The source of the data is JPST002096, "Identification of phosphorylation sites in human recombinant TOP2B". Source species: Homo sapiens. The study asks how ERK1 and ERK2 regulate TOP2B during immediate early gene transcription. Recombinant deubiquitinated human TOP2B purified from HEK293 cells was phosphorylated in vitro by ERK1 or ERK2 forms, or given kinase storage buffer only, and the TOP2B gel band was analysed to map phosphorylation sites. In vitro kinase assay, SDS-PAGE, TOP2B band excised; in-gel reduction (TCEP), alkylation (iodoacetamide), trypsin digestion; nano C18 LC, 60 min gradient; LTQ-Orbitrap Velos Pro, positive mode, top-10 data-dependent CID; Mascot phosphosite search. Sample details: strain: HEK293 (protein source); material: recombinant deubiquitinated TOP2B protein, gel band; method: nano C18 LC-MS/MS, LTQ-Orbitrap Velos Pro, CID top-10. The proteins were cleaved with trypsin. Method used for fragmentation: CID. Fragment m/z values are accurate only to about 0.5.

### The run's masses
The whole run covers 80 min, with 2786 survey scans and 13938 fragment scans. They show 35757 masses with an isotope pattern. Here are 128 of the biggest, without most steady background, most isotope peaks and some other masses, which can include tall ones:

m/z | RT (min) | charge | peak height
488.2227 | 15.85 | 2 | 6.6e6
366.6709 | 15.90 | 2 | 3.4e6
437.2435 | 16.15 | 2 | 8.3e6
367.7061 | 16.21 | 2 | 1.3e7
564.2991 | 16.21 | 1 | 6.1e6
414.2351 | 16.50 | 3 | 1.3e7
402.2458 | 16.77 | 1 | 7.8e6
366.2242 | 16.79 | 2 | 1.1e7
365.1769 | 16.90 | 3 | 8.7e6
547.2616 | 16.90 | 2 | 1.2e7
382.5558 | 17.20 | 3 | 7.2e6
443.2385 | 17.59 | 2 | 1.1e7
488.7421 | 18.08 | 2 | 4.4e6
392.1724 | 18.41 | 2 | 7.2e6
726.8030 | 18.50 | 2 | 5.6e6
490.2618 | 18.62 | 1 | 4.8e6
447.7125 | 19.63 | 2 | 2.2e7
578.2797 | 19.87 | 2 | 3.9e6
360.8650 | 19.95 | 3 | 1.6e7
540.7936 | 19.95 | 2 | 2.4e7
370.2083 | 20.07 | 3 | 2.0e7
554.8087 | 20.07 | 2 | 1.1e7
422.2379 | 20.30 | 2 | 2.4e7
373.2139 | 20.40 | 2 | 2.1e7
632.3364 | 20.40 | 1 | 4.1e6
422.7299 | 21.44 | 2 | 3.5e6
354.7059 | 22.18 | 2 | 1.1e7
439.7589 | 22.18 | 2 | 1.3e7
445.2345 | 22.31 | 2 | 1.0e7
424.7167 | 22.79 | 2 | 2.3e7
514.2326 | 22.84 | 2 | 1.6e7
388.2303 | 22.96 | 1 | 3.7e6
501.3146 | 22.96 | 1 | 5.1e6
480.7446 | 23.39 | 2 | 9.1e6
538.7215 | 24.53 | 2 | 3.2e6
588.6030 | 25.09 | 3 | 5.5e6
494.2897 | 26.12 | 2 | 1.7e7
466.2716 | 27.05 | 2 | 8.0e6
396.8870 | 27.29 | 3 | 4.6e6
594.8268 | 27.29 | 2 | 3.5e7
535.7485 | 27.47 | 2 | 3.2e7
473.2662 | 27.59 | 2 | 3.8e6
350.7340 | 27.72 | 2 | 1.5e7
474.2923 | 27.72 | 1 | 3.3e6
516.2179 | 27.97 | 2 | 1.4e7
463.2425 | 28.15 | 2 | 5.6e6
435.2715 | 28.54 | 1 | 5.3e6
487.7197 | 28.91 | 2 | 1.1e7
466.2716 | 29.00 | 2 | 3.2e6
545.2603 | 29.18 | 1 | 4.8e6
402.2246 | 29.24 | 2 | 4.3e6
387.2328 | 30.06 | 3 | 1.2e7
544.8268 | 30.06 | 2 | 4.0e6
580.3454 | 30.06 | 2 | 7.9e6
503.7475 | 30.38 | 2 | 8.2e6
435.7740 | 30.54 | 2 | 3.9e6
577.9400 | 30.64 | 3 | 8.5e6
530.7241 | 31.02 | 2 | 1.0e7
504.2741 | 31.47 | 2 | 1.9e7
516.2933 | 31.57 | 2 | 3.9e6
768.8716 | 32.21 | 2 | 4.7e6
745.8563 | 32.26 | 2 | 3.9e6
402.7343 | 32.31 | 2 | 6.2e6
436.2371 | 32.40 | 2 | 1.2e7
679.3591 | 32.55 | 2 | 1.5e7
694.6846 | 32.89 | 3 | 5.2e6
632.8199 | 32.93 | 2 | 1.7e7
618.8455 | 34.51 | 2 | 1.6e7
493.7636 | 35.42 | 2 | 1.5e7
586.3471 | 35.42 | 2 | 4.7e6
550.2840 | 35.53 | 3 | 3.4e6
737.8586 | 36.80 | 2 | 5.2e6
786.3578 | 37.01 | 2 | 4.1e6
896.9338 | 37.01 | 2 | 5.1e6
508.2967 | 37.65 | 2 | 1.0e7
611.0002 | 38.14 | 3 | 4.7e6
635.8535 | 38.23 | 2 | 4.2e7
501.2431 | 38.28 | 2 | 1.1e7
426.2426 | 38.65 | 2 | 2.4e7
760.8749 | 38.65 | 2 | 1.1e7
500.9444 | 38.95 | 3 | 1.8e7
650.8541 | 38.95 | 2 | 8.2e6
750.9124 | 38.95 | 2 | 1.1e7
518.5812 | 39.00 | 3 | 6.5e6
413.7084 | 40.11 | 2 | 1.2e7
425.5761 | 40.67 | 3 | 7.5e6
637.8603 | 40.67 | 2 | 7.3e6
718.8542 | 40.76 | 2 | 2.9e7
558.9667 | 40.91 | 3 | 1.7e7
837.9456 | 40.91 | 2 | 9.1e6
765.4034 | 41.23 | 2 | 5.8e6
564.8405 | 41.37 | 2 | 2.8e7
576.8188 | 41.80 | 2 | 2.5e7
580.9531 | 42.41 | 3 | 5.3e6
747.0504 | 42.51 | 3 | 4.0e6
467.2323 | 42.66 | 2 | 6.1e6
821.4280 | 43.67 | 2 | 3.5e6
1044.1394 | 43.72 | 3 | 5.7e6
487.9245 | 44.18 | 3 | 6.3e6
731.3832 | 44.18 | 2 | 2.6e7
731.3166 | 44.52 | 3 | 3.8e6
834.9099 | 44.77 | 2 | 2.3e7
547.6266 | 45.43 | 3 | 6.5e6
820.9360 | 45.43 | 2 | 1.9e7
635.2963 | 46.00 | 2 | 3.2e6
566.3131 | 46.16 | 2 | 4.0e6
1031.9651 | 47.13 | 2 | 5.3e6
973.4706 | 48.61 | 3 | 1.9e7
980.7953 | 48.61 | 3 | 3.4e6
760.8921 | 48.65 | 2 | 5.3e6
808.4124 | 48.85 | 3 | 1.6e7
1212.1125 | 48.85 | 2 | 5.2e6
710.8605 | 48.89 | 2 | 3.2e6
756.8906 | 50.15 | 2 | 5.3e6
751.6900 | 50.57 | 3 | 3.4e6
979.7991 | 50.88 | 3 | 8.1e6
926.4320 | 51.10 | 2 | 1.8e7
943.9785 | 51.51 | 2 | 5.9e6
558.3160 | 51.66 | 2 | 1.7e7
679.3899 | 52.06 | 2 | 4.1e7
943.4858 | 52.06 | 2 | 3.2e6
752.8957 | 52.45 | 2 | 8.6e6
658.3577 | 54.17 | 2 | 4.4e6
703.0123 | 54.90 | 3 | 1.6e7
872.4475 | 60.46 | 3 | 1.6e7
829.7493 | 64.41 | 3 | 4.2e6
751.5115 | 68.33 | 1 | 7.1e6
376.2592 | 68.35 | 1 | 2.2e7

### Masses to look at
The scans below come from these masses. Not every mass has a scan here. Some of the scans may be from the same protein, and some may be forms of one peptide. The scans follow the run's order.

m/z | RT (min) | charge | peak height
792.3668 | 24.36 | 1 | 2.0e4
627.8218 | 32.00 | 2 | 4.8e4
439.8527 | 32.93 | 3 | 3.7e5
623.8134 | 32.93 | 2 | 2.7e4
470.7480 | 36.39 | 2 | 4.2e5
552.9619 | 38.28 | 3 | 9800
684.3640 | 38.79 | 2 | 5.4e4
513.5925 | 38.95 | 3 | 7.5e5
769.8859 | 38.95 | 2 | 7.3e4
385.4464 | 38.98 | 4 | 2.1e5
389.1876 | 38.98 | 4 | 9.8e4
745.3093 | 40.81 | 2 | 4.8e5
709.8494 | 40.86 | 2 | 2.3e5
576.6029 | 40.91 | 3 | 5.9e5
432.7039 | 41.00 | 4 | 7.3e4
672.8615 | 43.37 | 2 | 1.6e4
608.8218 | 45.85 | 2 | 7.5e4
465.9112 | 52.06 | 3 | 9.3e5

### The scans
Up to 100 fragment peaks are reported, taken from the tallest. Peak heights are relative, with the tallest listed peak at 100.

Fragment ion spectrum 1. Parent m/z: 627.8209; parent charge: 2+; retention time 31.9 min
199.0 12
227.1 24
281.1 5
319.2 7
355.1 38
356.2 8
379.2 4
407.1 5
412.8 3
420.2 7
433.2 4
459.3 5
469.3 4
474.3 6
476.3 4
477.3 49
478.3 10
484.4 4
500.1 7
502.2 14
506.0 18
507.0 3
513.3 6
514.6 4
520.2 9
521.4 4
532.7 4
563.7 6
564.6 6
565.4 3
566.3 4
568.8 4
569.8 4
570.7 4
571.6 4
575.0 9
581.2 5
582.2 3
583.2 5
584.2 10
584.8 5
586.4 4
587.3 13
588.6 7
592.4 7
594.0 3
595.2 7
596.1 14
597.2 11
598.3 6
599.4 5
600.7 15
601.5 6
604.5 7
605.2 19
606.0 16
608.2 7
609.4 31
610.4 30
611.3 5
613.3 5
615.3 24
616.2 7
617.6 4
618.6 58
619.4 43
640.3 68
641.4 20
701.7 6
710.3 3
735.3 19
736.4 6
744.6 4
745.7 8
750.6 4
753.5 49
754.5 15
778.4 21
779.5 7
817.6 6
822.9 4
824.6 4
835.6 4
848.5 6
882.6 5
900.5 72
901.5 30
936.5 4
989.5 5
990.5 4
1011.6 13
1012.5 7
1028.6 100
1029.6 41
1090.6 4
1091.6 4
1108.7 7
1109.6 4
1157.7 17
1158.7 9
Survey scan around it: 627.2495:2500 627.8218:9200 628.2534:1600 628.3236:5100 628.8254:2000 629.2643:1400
Best candidate: PEQFLYGTATK [99%]
Protein: DNA topoisomerase 2-beta (TOP2B, Q02880)
Peaks accounted for:
199.0: a2+
227.1: b2+
319.2: y3+
355.1: b3+
356.2: b3+ isotope
420.2: y4+
459.3: y5-H2O+
474.3: a4+
477.3: y5+
478.3: y5+ isotope
502.2: b4+
506.0: y9-H2O++
587.3: a5+
615.3: b5+
616.2: b5+ isotope
618.6: precursor-H2O++
640.3: y6+
641.4: y6+ isotope
735.3: y7-H2O+
753.5: y7+
754.5: y7+ isotope
778.4: b6+
779.5: b6+ isotope
900.5: y8+
901.5: y8+ isotope
936.5: b8+
989.5: b9-H2O+
1011.6: y9-NH3+
1012.5: y9-NH3+ isotope
1028.6: y9+
1029.6: y9+ isotope
1090.6: b10-H2O+
1108.7: b10+
1109.6: b10+ isotope
1157.7: y10+
1158.7: y10+ isotope

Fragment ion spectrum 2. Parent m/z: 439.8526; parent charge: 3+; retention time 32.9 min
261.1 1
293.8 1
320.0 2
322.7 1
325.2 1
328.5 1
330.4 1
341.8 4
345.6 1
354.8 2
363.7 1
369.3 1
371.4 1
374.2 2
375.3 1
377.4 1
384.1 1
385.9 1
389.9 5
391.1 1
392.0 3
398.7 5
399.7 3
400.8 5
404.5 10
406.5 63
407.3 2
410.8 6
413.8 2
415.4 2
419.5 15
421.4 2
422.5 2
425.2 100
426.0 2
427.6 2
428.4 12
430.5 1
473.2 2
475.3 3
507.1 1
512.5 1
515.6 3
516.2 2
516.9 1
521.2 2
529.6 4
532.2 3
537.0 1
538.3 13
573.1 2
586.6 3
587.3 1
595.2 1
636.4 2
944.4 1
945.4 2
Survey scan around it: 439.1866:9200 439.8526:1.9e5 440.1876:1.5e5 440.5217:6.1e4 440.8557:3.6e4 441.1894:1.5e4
Best candidate: HLTYNDFINK and an iron(III) ion in place of three protons (+52.911 Da), position not fixed by the fragments [40%]
Protein: DNA topoisomerase 2-beta (TOP2B, Q02880), if the peptide is right
Peaks accounted for:
374.2: y3+
521.2: y4+

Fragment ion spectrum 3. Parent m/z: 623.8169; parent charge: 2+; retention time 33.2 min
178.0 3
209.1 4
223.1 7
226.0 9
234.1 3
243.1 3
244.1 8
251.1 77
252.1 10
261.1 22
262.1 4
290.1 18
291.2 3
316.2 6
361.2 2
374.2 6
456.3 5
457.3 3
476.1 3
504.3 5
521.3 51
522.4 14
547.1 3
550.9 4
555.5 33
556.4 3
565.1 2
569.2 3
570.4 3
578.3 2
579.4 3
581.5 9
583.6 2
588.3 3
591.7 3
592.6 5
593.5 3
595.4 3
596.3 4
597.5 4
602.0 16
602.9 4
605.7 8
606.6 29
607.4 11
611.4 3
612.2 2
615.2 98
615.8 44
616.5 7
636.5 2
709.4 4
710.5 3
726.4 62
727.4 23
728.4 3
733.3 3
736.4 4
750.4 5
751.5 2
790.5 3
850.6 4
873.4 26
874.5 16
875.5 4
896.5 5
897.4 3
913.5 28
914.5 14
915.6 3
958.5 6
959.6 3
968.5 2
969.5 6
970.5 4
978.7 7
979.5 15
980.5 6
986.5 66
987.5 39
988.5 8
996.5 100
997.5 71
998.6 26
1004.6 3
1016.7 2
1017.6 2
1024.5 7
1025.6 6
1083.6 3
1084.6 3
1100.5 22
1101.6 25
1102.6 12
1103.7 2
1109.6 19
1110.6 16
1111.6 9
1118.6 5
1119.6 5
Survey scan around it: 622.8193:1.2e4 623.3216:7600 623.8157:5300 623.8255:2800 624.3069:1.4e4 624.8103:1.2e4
Best candidate: HLT(-18.01)YNDFINK [90%]
Protein: DNA topoisomerase 2-beta (TOP2B, Q02880)
Peaks accounted for:
243.1: y2-H2O+
251.1: b2+
261.1: y2+
316.2: b3-H2O+
374.2: y3+
504.3: y4-NH3+
521.3: y4+
522.4: y4+ isotope
555.5: y9++
611.4: b5+
615.2: precursor-H2O++
636.5: y5+
709.4: b6-NH3+
710.5: b6-NH3+ isotope
726.4: b6+
727.4: b6+ isotope
750.4: y6+
751.5: y6+ isotope
873.4: b7+
874.5: b7+ isotope
896.5: y7-NH3+
897.4: y7-NH3+ isotope
913.5: y7+
914.5: y7+ isotope
958.5: a8+
968.5: b8-H2O+
969.5: b8-NH3+
970.5: b8-NH3+ isotope
979.5: y8-NH3+
980.5: y8-NH3+ isotope
986.5: b8+
987.5: b8+ isotope
996.5: y8+
997.5: y8+ isotope
1083.6: b9-NH3+
1100.5: b9+
1109.6: y9+
1110.6: y9+ isotope

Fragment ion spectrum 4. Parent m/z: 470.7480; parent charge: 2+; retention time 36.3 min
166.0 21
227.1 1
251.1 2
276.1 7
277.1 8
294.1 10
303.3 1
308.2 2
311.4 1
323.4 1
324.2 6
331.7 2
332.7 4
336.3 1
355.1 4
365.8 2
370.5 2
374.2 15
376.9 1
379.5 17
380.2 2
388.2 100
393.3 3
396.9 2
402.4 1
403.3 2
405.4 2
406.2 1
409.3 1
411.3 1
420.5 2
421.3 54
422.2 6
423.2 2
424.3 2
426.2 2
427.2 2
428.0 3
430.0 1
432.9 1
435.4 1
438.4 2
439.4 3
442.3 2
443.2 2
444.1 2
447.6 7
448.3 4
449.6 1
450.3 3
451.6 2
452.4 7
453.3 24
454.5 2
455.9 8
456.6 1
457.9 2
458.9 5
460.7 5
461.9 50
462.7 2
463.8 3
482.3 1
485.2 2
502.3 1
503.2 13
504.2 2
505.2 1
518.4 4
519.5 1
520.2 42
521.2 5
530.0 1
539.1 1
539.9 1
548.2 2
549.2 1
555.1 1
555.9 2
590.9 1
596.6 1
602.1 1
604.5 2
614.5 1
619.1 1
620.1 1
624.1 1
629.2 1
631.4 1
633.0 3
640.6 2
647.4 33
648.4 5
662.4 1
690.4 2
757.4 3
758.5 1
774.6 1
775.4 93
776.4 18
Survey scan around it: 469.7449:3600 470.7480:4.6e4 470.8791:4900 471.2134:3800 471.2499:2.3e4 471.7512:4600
Best candidate: LHGLPEQF [99%]
Protein: DNA topoisomerase 2-beta (TOP2B, Q02880)
Peaks accounted for:
166.0: y1+
251.1: b2+
276.1: y2-H2O+
277.1: y2-NH3+
294.1: y2+
388.2: b7++
421.3: b4+
422.2: b4+ isotope
461.9: precursor-H2O++
503.2: y4-NH3+
504.2: y4-NH3+ isotope
518.4: b5+
519.5: b5+ isotope
520.2: y4+
521.2: y4+ isotope
647.4: b6+
648.4: b6+ isotope
690.4: y6+
757.4: b7-H2O+
758.5: b7-H2O+ isotope
775.4: b7+
776.4: b7+ isotope

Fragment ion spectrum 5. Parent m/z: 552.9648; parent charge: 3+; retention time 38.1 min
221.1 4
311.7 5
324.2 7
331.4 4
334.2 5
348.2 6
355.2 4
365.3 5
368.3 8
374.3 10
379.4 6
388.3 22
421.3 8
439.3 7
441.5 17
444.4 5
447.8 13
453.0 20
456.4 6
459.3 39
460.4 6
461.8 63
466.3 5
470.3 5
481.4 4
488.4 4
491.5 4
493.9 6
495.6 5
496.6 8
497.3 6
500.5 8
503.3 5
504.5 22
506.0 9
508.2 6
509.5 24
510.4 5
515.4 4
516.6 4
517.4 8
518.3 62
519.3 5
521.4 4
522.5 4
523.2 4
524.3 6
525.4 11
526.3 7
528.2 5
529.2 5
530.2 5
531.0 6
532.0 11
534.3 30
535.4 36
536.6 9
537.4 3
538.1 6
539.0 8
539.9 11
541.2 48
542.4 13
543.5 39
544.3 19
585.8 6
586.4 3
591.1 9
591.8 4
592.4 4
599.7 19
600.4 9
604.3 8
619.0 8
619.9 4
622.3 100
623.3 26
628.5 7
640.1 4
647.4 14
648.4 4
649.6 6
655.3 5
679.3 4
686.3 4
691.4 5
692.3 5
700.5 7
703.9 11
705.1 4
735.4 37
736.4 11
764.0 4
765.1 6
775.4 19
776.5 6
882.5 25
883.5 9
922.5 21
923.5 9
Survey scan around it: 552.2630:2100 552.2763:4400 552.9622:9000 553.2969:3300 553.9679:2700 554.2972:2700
Best candidate: no reliable match

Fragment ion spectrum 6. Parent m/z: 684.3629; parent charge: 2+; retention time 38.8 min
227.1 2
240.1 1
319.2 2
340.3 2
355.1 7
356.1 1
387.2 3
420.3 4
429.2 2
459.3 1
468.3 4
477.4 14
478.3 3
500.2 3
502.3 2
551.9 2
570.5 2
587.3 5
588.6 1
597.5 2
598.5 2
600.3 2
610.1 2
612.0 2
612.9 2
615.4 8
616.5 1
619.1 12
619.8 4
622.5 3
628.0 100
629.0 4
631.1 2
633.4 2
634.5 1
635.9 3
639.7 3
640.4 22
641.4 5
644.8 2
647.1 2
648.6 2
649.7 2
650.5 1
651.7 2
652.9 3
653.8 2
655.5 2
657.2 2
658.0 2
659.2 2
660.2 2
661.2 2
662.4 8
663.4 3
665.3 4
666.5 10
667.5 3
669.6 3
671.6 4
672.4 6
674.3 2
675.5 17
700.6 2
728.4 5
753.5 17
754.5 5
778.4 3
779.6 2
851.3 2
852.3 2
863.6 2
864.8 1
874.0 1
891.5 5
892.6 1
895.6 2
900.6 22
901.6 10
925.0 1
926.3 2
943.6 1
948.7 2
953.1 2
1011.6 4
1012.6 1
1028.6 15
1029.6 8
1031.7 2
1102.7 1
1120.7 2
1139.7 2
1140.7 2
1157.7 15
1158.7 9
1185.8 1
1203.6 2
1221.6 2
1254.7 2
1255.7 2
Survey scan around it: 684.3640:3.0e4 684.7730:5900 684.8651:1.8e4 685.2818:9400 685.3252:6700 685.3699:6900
Relative to scan 1, this peptide measures about 113.08 Da heavier. Recurring here: that scan's y3+, y4+, y5+, y6+, y7+, y8+, y9+ and y10+. Shifted by that mass: that scan's b2+ to 340.3 (b3+ here), b3+ to 468.3 (b4+ here), b4+ to 615.4 (b5+ here), b5+ to 728.4 (b6+ here), b6+ to 891.5 (b7+ here).
Best candidate: LPEQFLYGTATK [99%]
Protein: DNA topoisomerase 2-beta (TOP2B, Q02880)
Peaks accounted for:
319.2: y3+
340.3: b3+
420.3: y4+
468.3: b4+
477.4: y5+
478.3: y5+ isotope
597.5: b5-H2O+
615.4: b5+
616.5: b5+ isotope
619.1: y11-H2O++
622.5: y6-H2O+
628.0: y11++
640.4: y6+
641.4: y6+ isotope
675.5: precursor-H2O++
728.4: b6+
753.5: y7+
754.5: y7+ isotope
891.5: b7+
892.6: b7+ isotope
900.6: y8+
901.6: y8+ isotope
1011.6: y9-NH3+
1012.6: y9-NH3+ isotope
1028.6: y9+
1029.6: y9+ isotope
1139.7: y10-H2O+
1157.7: y10+
1158.7: y10+ isotope
1203.6: b11-H2O+
1221.6: b11+
1254.7: y11+

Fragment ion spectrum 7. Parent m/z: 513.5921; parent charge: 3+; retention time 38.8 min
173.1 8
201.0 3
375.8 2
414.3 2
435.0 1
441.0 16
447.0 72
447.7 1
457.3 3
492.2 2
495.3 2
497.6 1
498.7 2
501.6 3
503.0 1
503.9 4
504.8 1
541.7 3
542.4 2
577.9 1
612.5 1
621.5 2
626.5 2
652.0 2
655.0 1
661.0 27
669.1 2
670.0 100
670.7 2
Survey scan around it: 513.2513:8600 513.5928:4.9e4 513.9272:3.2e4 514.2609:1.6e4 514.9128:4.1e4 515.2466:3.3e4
Best candidate: SIPSLVDGFKPGQR plus a calcium ion in place of two protons (+37.947 Da), site not determined [40%]
Protein: DNA topoisomerase 2-beta (TOP2B, Q02880), if the peptide is right
Peaks accounted for:
173.1: a2+
201.0: b2+
441.0: y12-H2O+++
447.0: y12+++
457.3: y4+
541.7: b10++
621.5: y11++
661.0: y12-H2O++
670.0: y12++

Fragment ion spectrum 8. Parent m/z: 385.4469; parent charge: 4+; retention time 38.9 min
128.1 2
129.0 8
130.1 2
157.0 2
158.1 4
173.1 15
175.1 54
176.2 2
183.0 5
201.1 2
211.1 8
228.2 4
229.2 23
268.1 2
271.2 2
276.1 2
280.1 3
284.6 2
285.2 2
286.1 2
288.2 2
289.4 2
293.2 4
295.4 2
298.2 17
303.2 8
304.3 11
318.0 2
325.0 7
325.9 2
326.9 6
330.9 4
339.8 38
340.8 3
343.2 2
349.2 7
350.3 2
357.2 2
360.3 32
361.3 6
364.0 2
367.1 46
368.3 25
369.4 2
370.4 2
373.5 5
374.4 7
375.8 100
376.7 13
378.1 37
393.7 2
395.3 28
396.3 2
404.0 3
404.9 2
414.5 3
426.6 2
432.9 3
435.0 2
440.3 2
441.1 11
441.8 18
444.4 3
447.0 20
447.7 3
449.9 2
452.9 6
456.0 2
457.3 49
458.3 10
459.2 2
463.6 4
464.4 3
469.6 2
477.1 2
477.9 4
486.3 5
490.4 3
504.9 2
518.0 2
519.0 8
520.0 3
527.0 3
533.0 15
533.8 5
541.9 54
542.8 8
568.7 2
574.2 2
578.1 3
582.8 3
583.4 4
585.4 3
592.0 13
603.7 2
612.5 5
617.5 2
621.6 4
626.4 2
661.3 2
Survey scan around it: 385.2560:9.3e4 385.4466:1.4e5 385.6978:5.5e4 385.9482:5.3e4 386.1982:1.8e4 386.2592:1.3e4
Best candidate: SIPSLVDGFKPGQR with a calcium ion in place of two protons (+37.947 Da) (unlocalised) [90%]
Protein: DNA topoisomerase 2-beta (TOP2B, Q02880)
Peaks accounted for:
173.1: a2+
175.1: y1+
201.1: b2+
229.2: y4++
298.2: b3+
303.2: y2+
360.3: y3+
361.3: y3+ isotope
375.8: b7++
395.3: y7++ or b8-H2O++
447.0: y12+++
457.3: y4+
458.3: y4+ isotope
533.0: b10-H2O++
541.9: b10++
585.4: y5+

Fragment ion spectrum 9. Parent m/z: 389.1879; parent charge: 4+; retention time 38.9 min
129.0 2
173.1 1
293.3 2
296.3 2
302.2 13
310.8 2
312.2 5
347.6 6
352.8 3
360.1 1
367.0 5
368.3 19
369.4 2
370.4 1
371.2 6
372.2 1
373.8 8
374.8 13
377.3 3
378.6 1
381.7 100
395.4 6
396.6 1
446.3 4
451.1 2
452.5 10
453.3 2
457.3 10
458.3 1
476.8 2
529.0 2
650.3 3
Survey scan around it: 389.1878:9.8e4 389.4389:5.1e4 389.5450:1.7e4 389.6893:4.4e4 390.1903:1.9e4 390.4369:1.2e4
Best candidate: unknown

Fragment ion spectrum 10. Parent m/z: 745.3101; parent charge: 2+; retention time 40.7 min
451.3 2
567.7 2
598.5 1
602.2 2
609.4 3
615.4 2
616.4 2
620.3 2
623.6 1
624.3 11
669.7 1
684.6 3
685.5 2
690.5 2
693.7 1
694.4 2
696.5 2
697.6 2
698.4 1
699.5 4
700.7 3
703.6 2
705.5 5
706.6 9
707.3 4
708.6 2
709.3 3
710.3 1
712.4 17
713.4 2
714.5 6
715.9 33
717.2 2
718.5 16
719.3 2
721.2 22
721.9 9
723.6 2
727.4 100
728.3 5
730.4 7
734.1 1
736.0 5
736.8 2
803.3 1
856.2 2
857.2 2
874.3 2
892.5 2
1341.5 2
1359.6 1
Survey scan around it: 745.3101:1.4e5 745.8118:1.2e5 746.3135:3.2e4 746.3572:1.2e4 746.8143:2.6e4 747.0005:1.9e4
Best candidate: ELILFSNSDNER with an iron(III) ion in place of three protons (+52.911 Da); the site is not settled [40%]
Protein: DNA topoisomerase 2-beta (TOP2B, Q02880) (or a close relative), if the peptide is right
Peaks accounted for:
615.4: y10-H2O++
624.3: y10++
703.6: b6+
874.3: y7+

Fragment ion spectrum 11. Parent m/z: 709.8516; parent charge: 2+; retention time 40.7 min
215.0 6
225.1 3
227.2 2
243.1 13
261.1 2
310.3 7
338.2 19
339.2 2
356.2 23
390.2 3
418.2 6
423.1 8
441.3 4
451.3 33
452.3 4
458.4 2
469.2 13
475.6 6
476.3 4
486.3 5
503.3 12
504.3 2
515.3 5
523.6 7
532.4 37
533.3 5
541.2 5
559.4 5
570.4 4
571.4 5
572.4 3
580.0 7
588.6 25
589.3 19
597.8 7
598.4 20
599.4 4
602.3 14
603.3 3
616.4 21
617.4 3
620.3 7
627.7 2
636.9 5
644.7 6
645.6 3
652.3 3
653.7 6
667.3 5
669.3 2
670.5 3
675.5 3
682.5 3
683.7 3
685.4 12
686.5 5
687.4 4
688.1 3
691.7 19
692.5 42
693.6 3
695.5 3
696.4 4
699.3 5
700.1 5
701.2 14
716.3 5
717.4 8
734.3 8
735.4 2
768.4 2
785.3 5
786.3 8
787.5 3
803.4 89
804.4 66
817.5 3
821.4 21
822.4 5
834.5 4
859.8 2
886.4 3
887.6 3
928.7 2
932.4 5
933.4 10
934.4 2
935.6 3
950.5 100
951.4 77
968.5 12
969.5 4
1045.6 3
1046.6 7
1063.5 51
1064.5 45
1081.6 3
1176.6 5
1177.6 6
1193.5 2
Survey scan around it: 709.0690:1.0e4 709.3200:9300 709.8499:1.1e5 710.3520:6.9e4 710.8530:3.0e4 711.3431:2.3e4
Best candidate: ELILFS(-18.01)NSDNER [65%]; alternatively ELILFSNS(-18.01)DNER [15%]; alternatively ELILFSNSD(-18.01)NER [10%]
These differ only in where the modification sits.
Protein: DNA topoisomerase 2-beta (TOP2B, Q02880) (or a close relative)
Peaks accounted for, taking the likeliest candidate:
225.1: b2-H2O+
243.1: b2+
338.2: b3-H2O+
356.2: b3+
418.2: y3+
441.3: a4+
451.3: b4-H2O+
469.2: b4+
515.3: y4-H2O+
532.4: y9++
533.3: y4+
598.4: b5-H2O+
599.4: b5-H2O+ isotope
602.3: y5-H2O+
616.4: b5+
617.4: b5+ isotope
620.3: y5+
667.3: b6-H2O+
685.4: b6+
686.5: b6+ isotope
701.2: precursor-H2O++
716.3: y6-H2O+
734.3: y6+
735.4: y6+ isotope
785.3: y7-H2O+
786.3: y7-NH3+
787.5: y7-NH3+ isotope
803.4: y7+
886.4: b8+
932.4: y8-H2O+
933.4: y8-NH3+
934.4: y8-NH3+ isotope
950.5: y8+
951.4: y8+ isotope
1045.6: y9-H2O+
1063.5: y9+
1176.6: y10+

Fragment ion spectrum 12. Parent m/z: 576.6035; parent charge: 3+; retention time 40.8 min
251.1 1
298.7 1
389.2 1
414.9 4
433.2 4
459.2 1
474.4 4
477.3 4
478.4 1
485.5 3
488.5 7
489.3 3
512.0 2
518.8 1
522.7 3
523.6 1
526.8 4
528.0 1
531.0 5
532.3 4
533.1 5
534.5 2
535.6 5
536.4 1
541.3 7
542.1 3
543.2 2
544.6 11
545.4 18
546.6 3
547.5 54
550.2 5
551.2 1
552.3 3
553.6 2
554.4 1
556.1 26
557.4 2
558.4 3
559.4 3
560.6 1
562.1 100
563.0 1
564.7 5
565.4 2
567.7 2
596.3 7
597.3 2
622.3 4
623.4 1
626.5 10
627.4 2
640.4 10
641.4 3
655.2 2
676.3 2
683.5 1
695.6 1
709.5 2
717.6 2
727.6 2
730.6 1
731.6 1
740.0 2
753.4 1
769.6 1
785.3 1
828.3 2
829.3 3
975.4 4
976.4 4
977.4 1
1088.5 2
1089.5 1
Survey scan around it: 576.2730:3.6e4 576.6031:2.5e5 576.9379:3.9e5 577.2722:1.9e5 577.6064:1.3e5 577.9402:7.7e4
Best candidate: no peptide assigned

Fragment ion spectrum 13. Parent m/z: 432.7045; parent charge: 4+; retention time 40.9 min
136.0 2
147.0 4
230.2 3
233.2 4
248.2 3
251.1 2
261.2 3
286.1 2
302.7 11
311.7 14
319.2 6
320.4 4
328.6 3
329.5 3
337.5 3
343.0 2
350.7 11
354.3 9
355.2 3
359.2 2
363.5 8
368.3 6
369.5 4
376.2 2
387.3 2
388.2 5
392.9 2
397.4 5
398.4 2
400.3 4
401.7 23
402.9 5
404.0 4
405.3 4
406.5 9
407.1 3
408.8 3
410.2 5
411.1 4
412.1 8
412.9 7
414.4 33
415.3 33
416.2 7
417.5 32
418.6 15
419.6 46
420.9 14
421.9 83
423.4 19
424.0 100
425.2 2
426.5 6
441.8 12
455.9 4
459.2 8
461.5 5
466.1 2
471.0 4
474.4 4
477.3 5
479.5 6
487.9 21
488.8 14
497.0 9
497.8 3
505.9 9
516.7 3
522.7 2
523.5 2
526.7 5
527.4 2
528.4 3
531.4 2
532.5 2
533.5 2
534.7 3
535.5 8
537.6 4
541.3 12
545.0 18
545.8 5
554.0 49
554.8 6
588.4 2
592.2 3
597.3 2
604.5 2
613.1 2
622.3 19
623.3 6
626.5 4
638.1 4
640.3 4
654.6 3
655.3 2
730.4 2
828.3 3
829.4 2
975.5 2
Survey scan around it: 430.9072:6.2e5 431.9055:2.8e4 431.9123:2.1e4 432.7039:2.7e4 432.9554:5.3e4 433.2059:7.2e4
Relative to scan 6, this peptide measures about 360.08 Da heavier. Shared peaks include scan 6's y3+, y5+ and y6+. Shifted by that mass: that scan's b4+ to 828.3 (b7+ here), b5+ to 975.5 (b8+ here).
Best candidate: LHGLPEQFLYGTATK, carrying an iron(III) ion in place of three protons (+52.911 Da) at an undetermined site [90%]
Protein: DNA topoisomerase 2-beta (TOP2B, Q02880)
Peaks accounted for:
136.0: imm(Y)
248.2: y2+
251.1: b2+
319.2: y3+
350.7: b6++
414.4: b7++
441.8: y8-H2O++
477.3: y5+
505.9: y9-H2O++
545.0: b9++
622.3: y6-H2O+
640.3: y6+
828.3: b7+
975.5: b8+

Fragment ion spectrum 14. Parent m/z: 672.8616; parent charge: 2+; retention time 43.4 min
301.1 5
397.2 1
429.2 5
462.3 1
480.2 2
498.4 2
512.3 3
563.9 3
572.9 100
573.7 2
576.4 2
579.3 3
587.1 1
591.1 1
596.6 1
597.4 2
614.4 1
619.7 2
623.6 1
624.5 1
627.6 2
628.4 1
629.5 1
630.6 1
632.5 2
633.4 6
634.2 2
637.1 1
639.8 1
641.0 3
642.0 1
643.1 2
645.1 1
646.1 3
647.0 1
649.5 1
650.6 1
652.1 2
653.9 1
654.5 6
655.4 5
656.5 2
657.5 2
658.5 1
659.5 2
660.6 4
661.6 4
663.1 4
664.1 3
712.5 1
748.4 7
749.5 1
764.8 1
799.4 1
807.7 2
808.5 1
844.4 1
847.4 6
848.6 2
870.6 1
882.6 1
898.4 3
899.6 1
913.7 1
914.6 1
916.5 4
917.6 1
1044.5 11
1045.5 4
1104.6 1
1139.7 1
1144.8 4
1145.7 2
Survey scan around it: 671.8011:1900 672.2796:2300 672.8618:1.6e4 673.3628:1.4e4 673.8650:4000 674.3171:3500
Best candidate: SIPSLVDGFKPGQ [99%]
Protein: DNA topoisomerase 2-beta (TOP2B, Q02880)
Peaks accounted for:
301.1: y3+
429.2: y4+
563.9: y11-H2O++
572.9: y11++
579.3: b6-H2O+
633.4: y6+
634.2: y6+ isotope
748.4: y7+
749.5: y7+ isotope
847.4: y8+
848.6: y8+ isotope
898.4: b9-H2O+
899.6: b9-H2O+ isotope
916.5: b9+
917.6: b9+ isotope
1044.5: b10+
1045.5: b10+ isotope

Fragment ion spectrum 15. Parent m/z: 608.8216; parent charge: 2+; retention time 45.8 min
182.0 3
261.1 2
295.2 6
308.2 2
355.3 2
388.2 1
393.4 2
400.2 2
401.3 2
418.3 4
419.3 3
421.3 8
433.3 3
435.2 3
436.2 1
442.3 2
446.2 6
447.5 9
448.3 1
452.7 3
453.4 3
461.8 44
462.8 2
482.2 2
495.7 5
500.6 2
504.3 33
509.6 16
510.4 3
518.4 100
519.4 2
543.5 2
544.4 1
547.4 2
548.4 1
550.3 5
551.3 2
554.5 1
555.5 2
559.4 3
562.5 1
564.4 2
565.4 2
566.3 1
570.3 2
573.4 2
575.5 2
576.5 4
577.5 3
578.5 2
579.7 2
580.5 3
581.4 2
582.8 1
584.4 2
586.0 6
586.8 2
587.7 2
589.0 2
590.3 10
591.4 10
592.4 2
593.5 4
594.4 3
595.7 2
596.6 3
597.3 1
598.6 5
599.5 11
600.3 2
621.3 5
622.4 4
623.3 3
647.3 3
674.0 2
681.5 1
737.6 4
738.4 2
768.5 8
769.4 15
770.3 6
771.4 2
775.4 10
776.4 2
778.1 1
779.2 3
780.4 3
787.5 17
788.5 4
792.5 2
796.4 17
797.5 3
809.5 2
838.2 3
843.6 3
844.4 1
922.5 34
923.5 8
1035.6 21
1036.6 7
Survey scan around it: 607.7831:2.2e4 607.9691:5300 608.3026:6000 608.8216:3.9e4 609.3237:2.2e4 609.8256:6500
Compared with scan 4, this peptide measures about 276.15 Da heavier. The peaks in common include scan 4's b4+, b5+, b6+ and b7+. Shifted by that mass: scan 4's y1+ to 442.3 (y3+ here), y2+ to 570.3 (y4+ here), y4+ to 796.4 (y6+ here).
Best candidate: LHGLPEQFLY [99%]
Protein: DNA topoisomerase 2-beta (TOP2B, Q02880)
Peaks accounted for:
295.2: y2+
393.4: a4+
421.3: b4+
442.3: y3+
461.8: b8++
518.4: b5+
519.4: b5+ isotope
570.3: y4+
599.5: precursor-H2O++
647.3: b6+
775.4: b7+
776.4: b7+ isotope
796.4: y6+
797.5: y6+ isotope
922.5: b8+
923.5: b8+ isotope
1035.6: b9+
1036.6: b9+ isotope

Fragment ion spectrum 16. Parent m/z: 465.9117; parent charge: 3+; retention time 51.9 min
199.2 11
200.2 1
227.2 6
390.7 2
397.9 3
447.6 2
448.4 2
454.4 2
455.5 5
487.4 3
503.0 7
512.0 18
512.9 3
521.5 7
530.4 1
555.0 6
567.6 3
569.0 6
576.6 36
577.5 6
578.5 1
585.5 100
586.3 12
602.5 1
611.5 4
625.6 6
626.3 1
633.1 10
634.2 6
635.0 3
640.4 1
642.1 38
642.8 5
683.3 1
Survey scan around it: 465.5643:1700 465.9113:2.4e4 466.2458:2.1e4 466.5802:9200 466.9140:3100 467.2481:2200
Best candidate: LLFPAVDDNLLK, carrying a calcium ion in place of two protons (+37.947 Da) at an undetermined site [40%]
Protein: DNA topoisomerase 2-beta (TOP2B, Q02880), if the peptide is right
Peaks accounted for:
199.2: a2+
227.2: b2+
397.9: b7++
487.4: y4+
512.0: y9++
569.0: b10++
585.5: y10++
625.6: b11++
633.1: y11-H2O++
642.1: y11++

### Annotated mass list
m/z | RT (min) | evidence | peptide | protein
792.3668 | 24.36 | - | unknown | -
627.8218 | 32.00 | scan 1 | PEQFLYGTATK | TOP2B
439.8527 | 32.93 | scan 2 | HLTYNDFINK with an iron(III) ion in place of three protons (+52.911 Da) (unlocalised) (only a guess) | TOP2B, if the peptide is right
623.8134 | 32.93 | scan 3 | HLT(-18.01)YNDFINK | TOP2B
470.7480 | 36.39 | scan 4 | LHGLPEQF | TOP2B
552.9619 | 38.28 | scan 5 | unknown | -
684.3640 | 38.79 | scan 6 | LPEQFLYGTATK | TOP2B
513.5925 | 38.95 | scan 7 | SIPSLVDGFKPGQR, carrying a calcium ion in place of two protons (+37.947 Da) at an undetermined site (only a guess) | TOP2B, if the peptide is right
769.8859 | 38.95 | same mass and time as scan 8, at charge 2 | SIPSLVDGFKPGQR + a calcium ion in place of two protons (+37.947 Da) (site open) | TOP2B
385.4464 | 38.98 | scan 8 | SIPSLVDGFKPGQR, carrying a calcium ion in place of two protons (+37.947 Da) at an undetermined site | TOP2B
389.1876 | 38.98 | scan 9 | unknown | -
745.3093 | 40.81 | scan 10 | ELILFSNSDNER with an iron(III) ion in place of three protons (+52.911 Da) (unlocalised) (only a guess) | TOP2B (or a close relative), if the peptide is right
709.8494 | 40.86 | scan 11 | ELILFS(-18.01)NSDNER (site uncertain) | TOP2B (or a close relative)
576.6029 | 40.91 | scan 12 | unknown | -
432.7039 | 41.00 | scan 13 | LHGLPEQFLYGTATK with an iron(III) ion in place of three protons (+52.911 Da) (unlocalised) | TOP2B
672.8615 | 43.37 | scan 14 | SIPSLVDGFKPGQ | TOP2B
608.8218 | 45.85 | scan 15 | LHGLPEQFLY | TOP2B
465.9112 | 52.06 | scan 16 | LLFPAVDDNLLK + a calcium ion in place of two protons (+37.947 Da) (site open) (only a guess) | TOP2B, if the peptide is right

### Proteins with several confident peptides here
- Scans 1, 3, 4, 6, 8, 11, 13, 14 and 15: 9 peptides of DNA topoisomerase 2-beta (TOP2B, Q02880). These scans cover residues 698-748 of its 1626 residues. 1 of the peptides could also come from a close relative. Scans 2, 7, 10 and 16 may belong here too.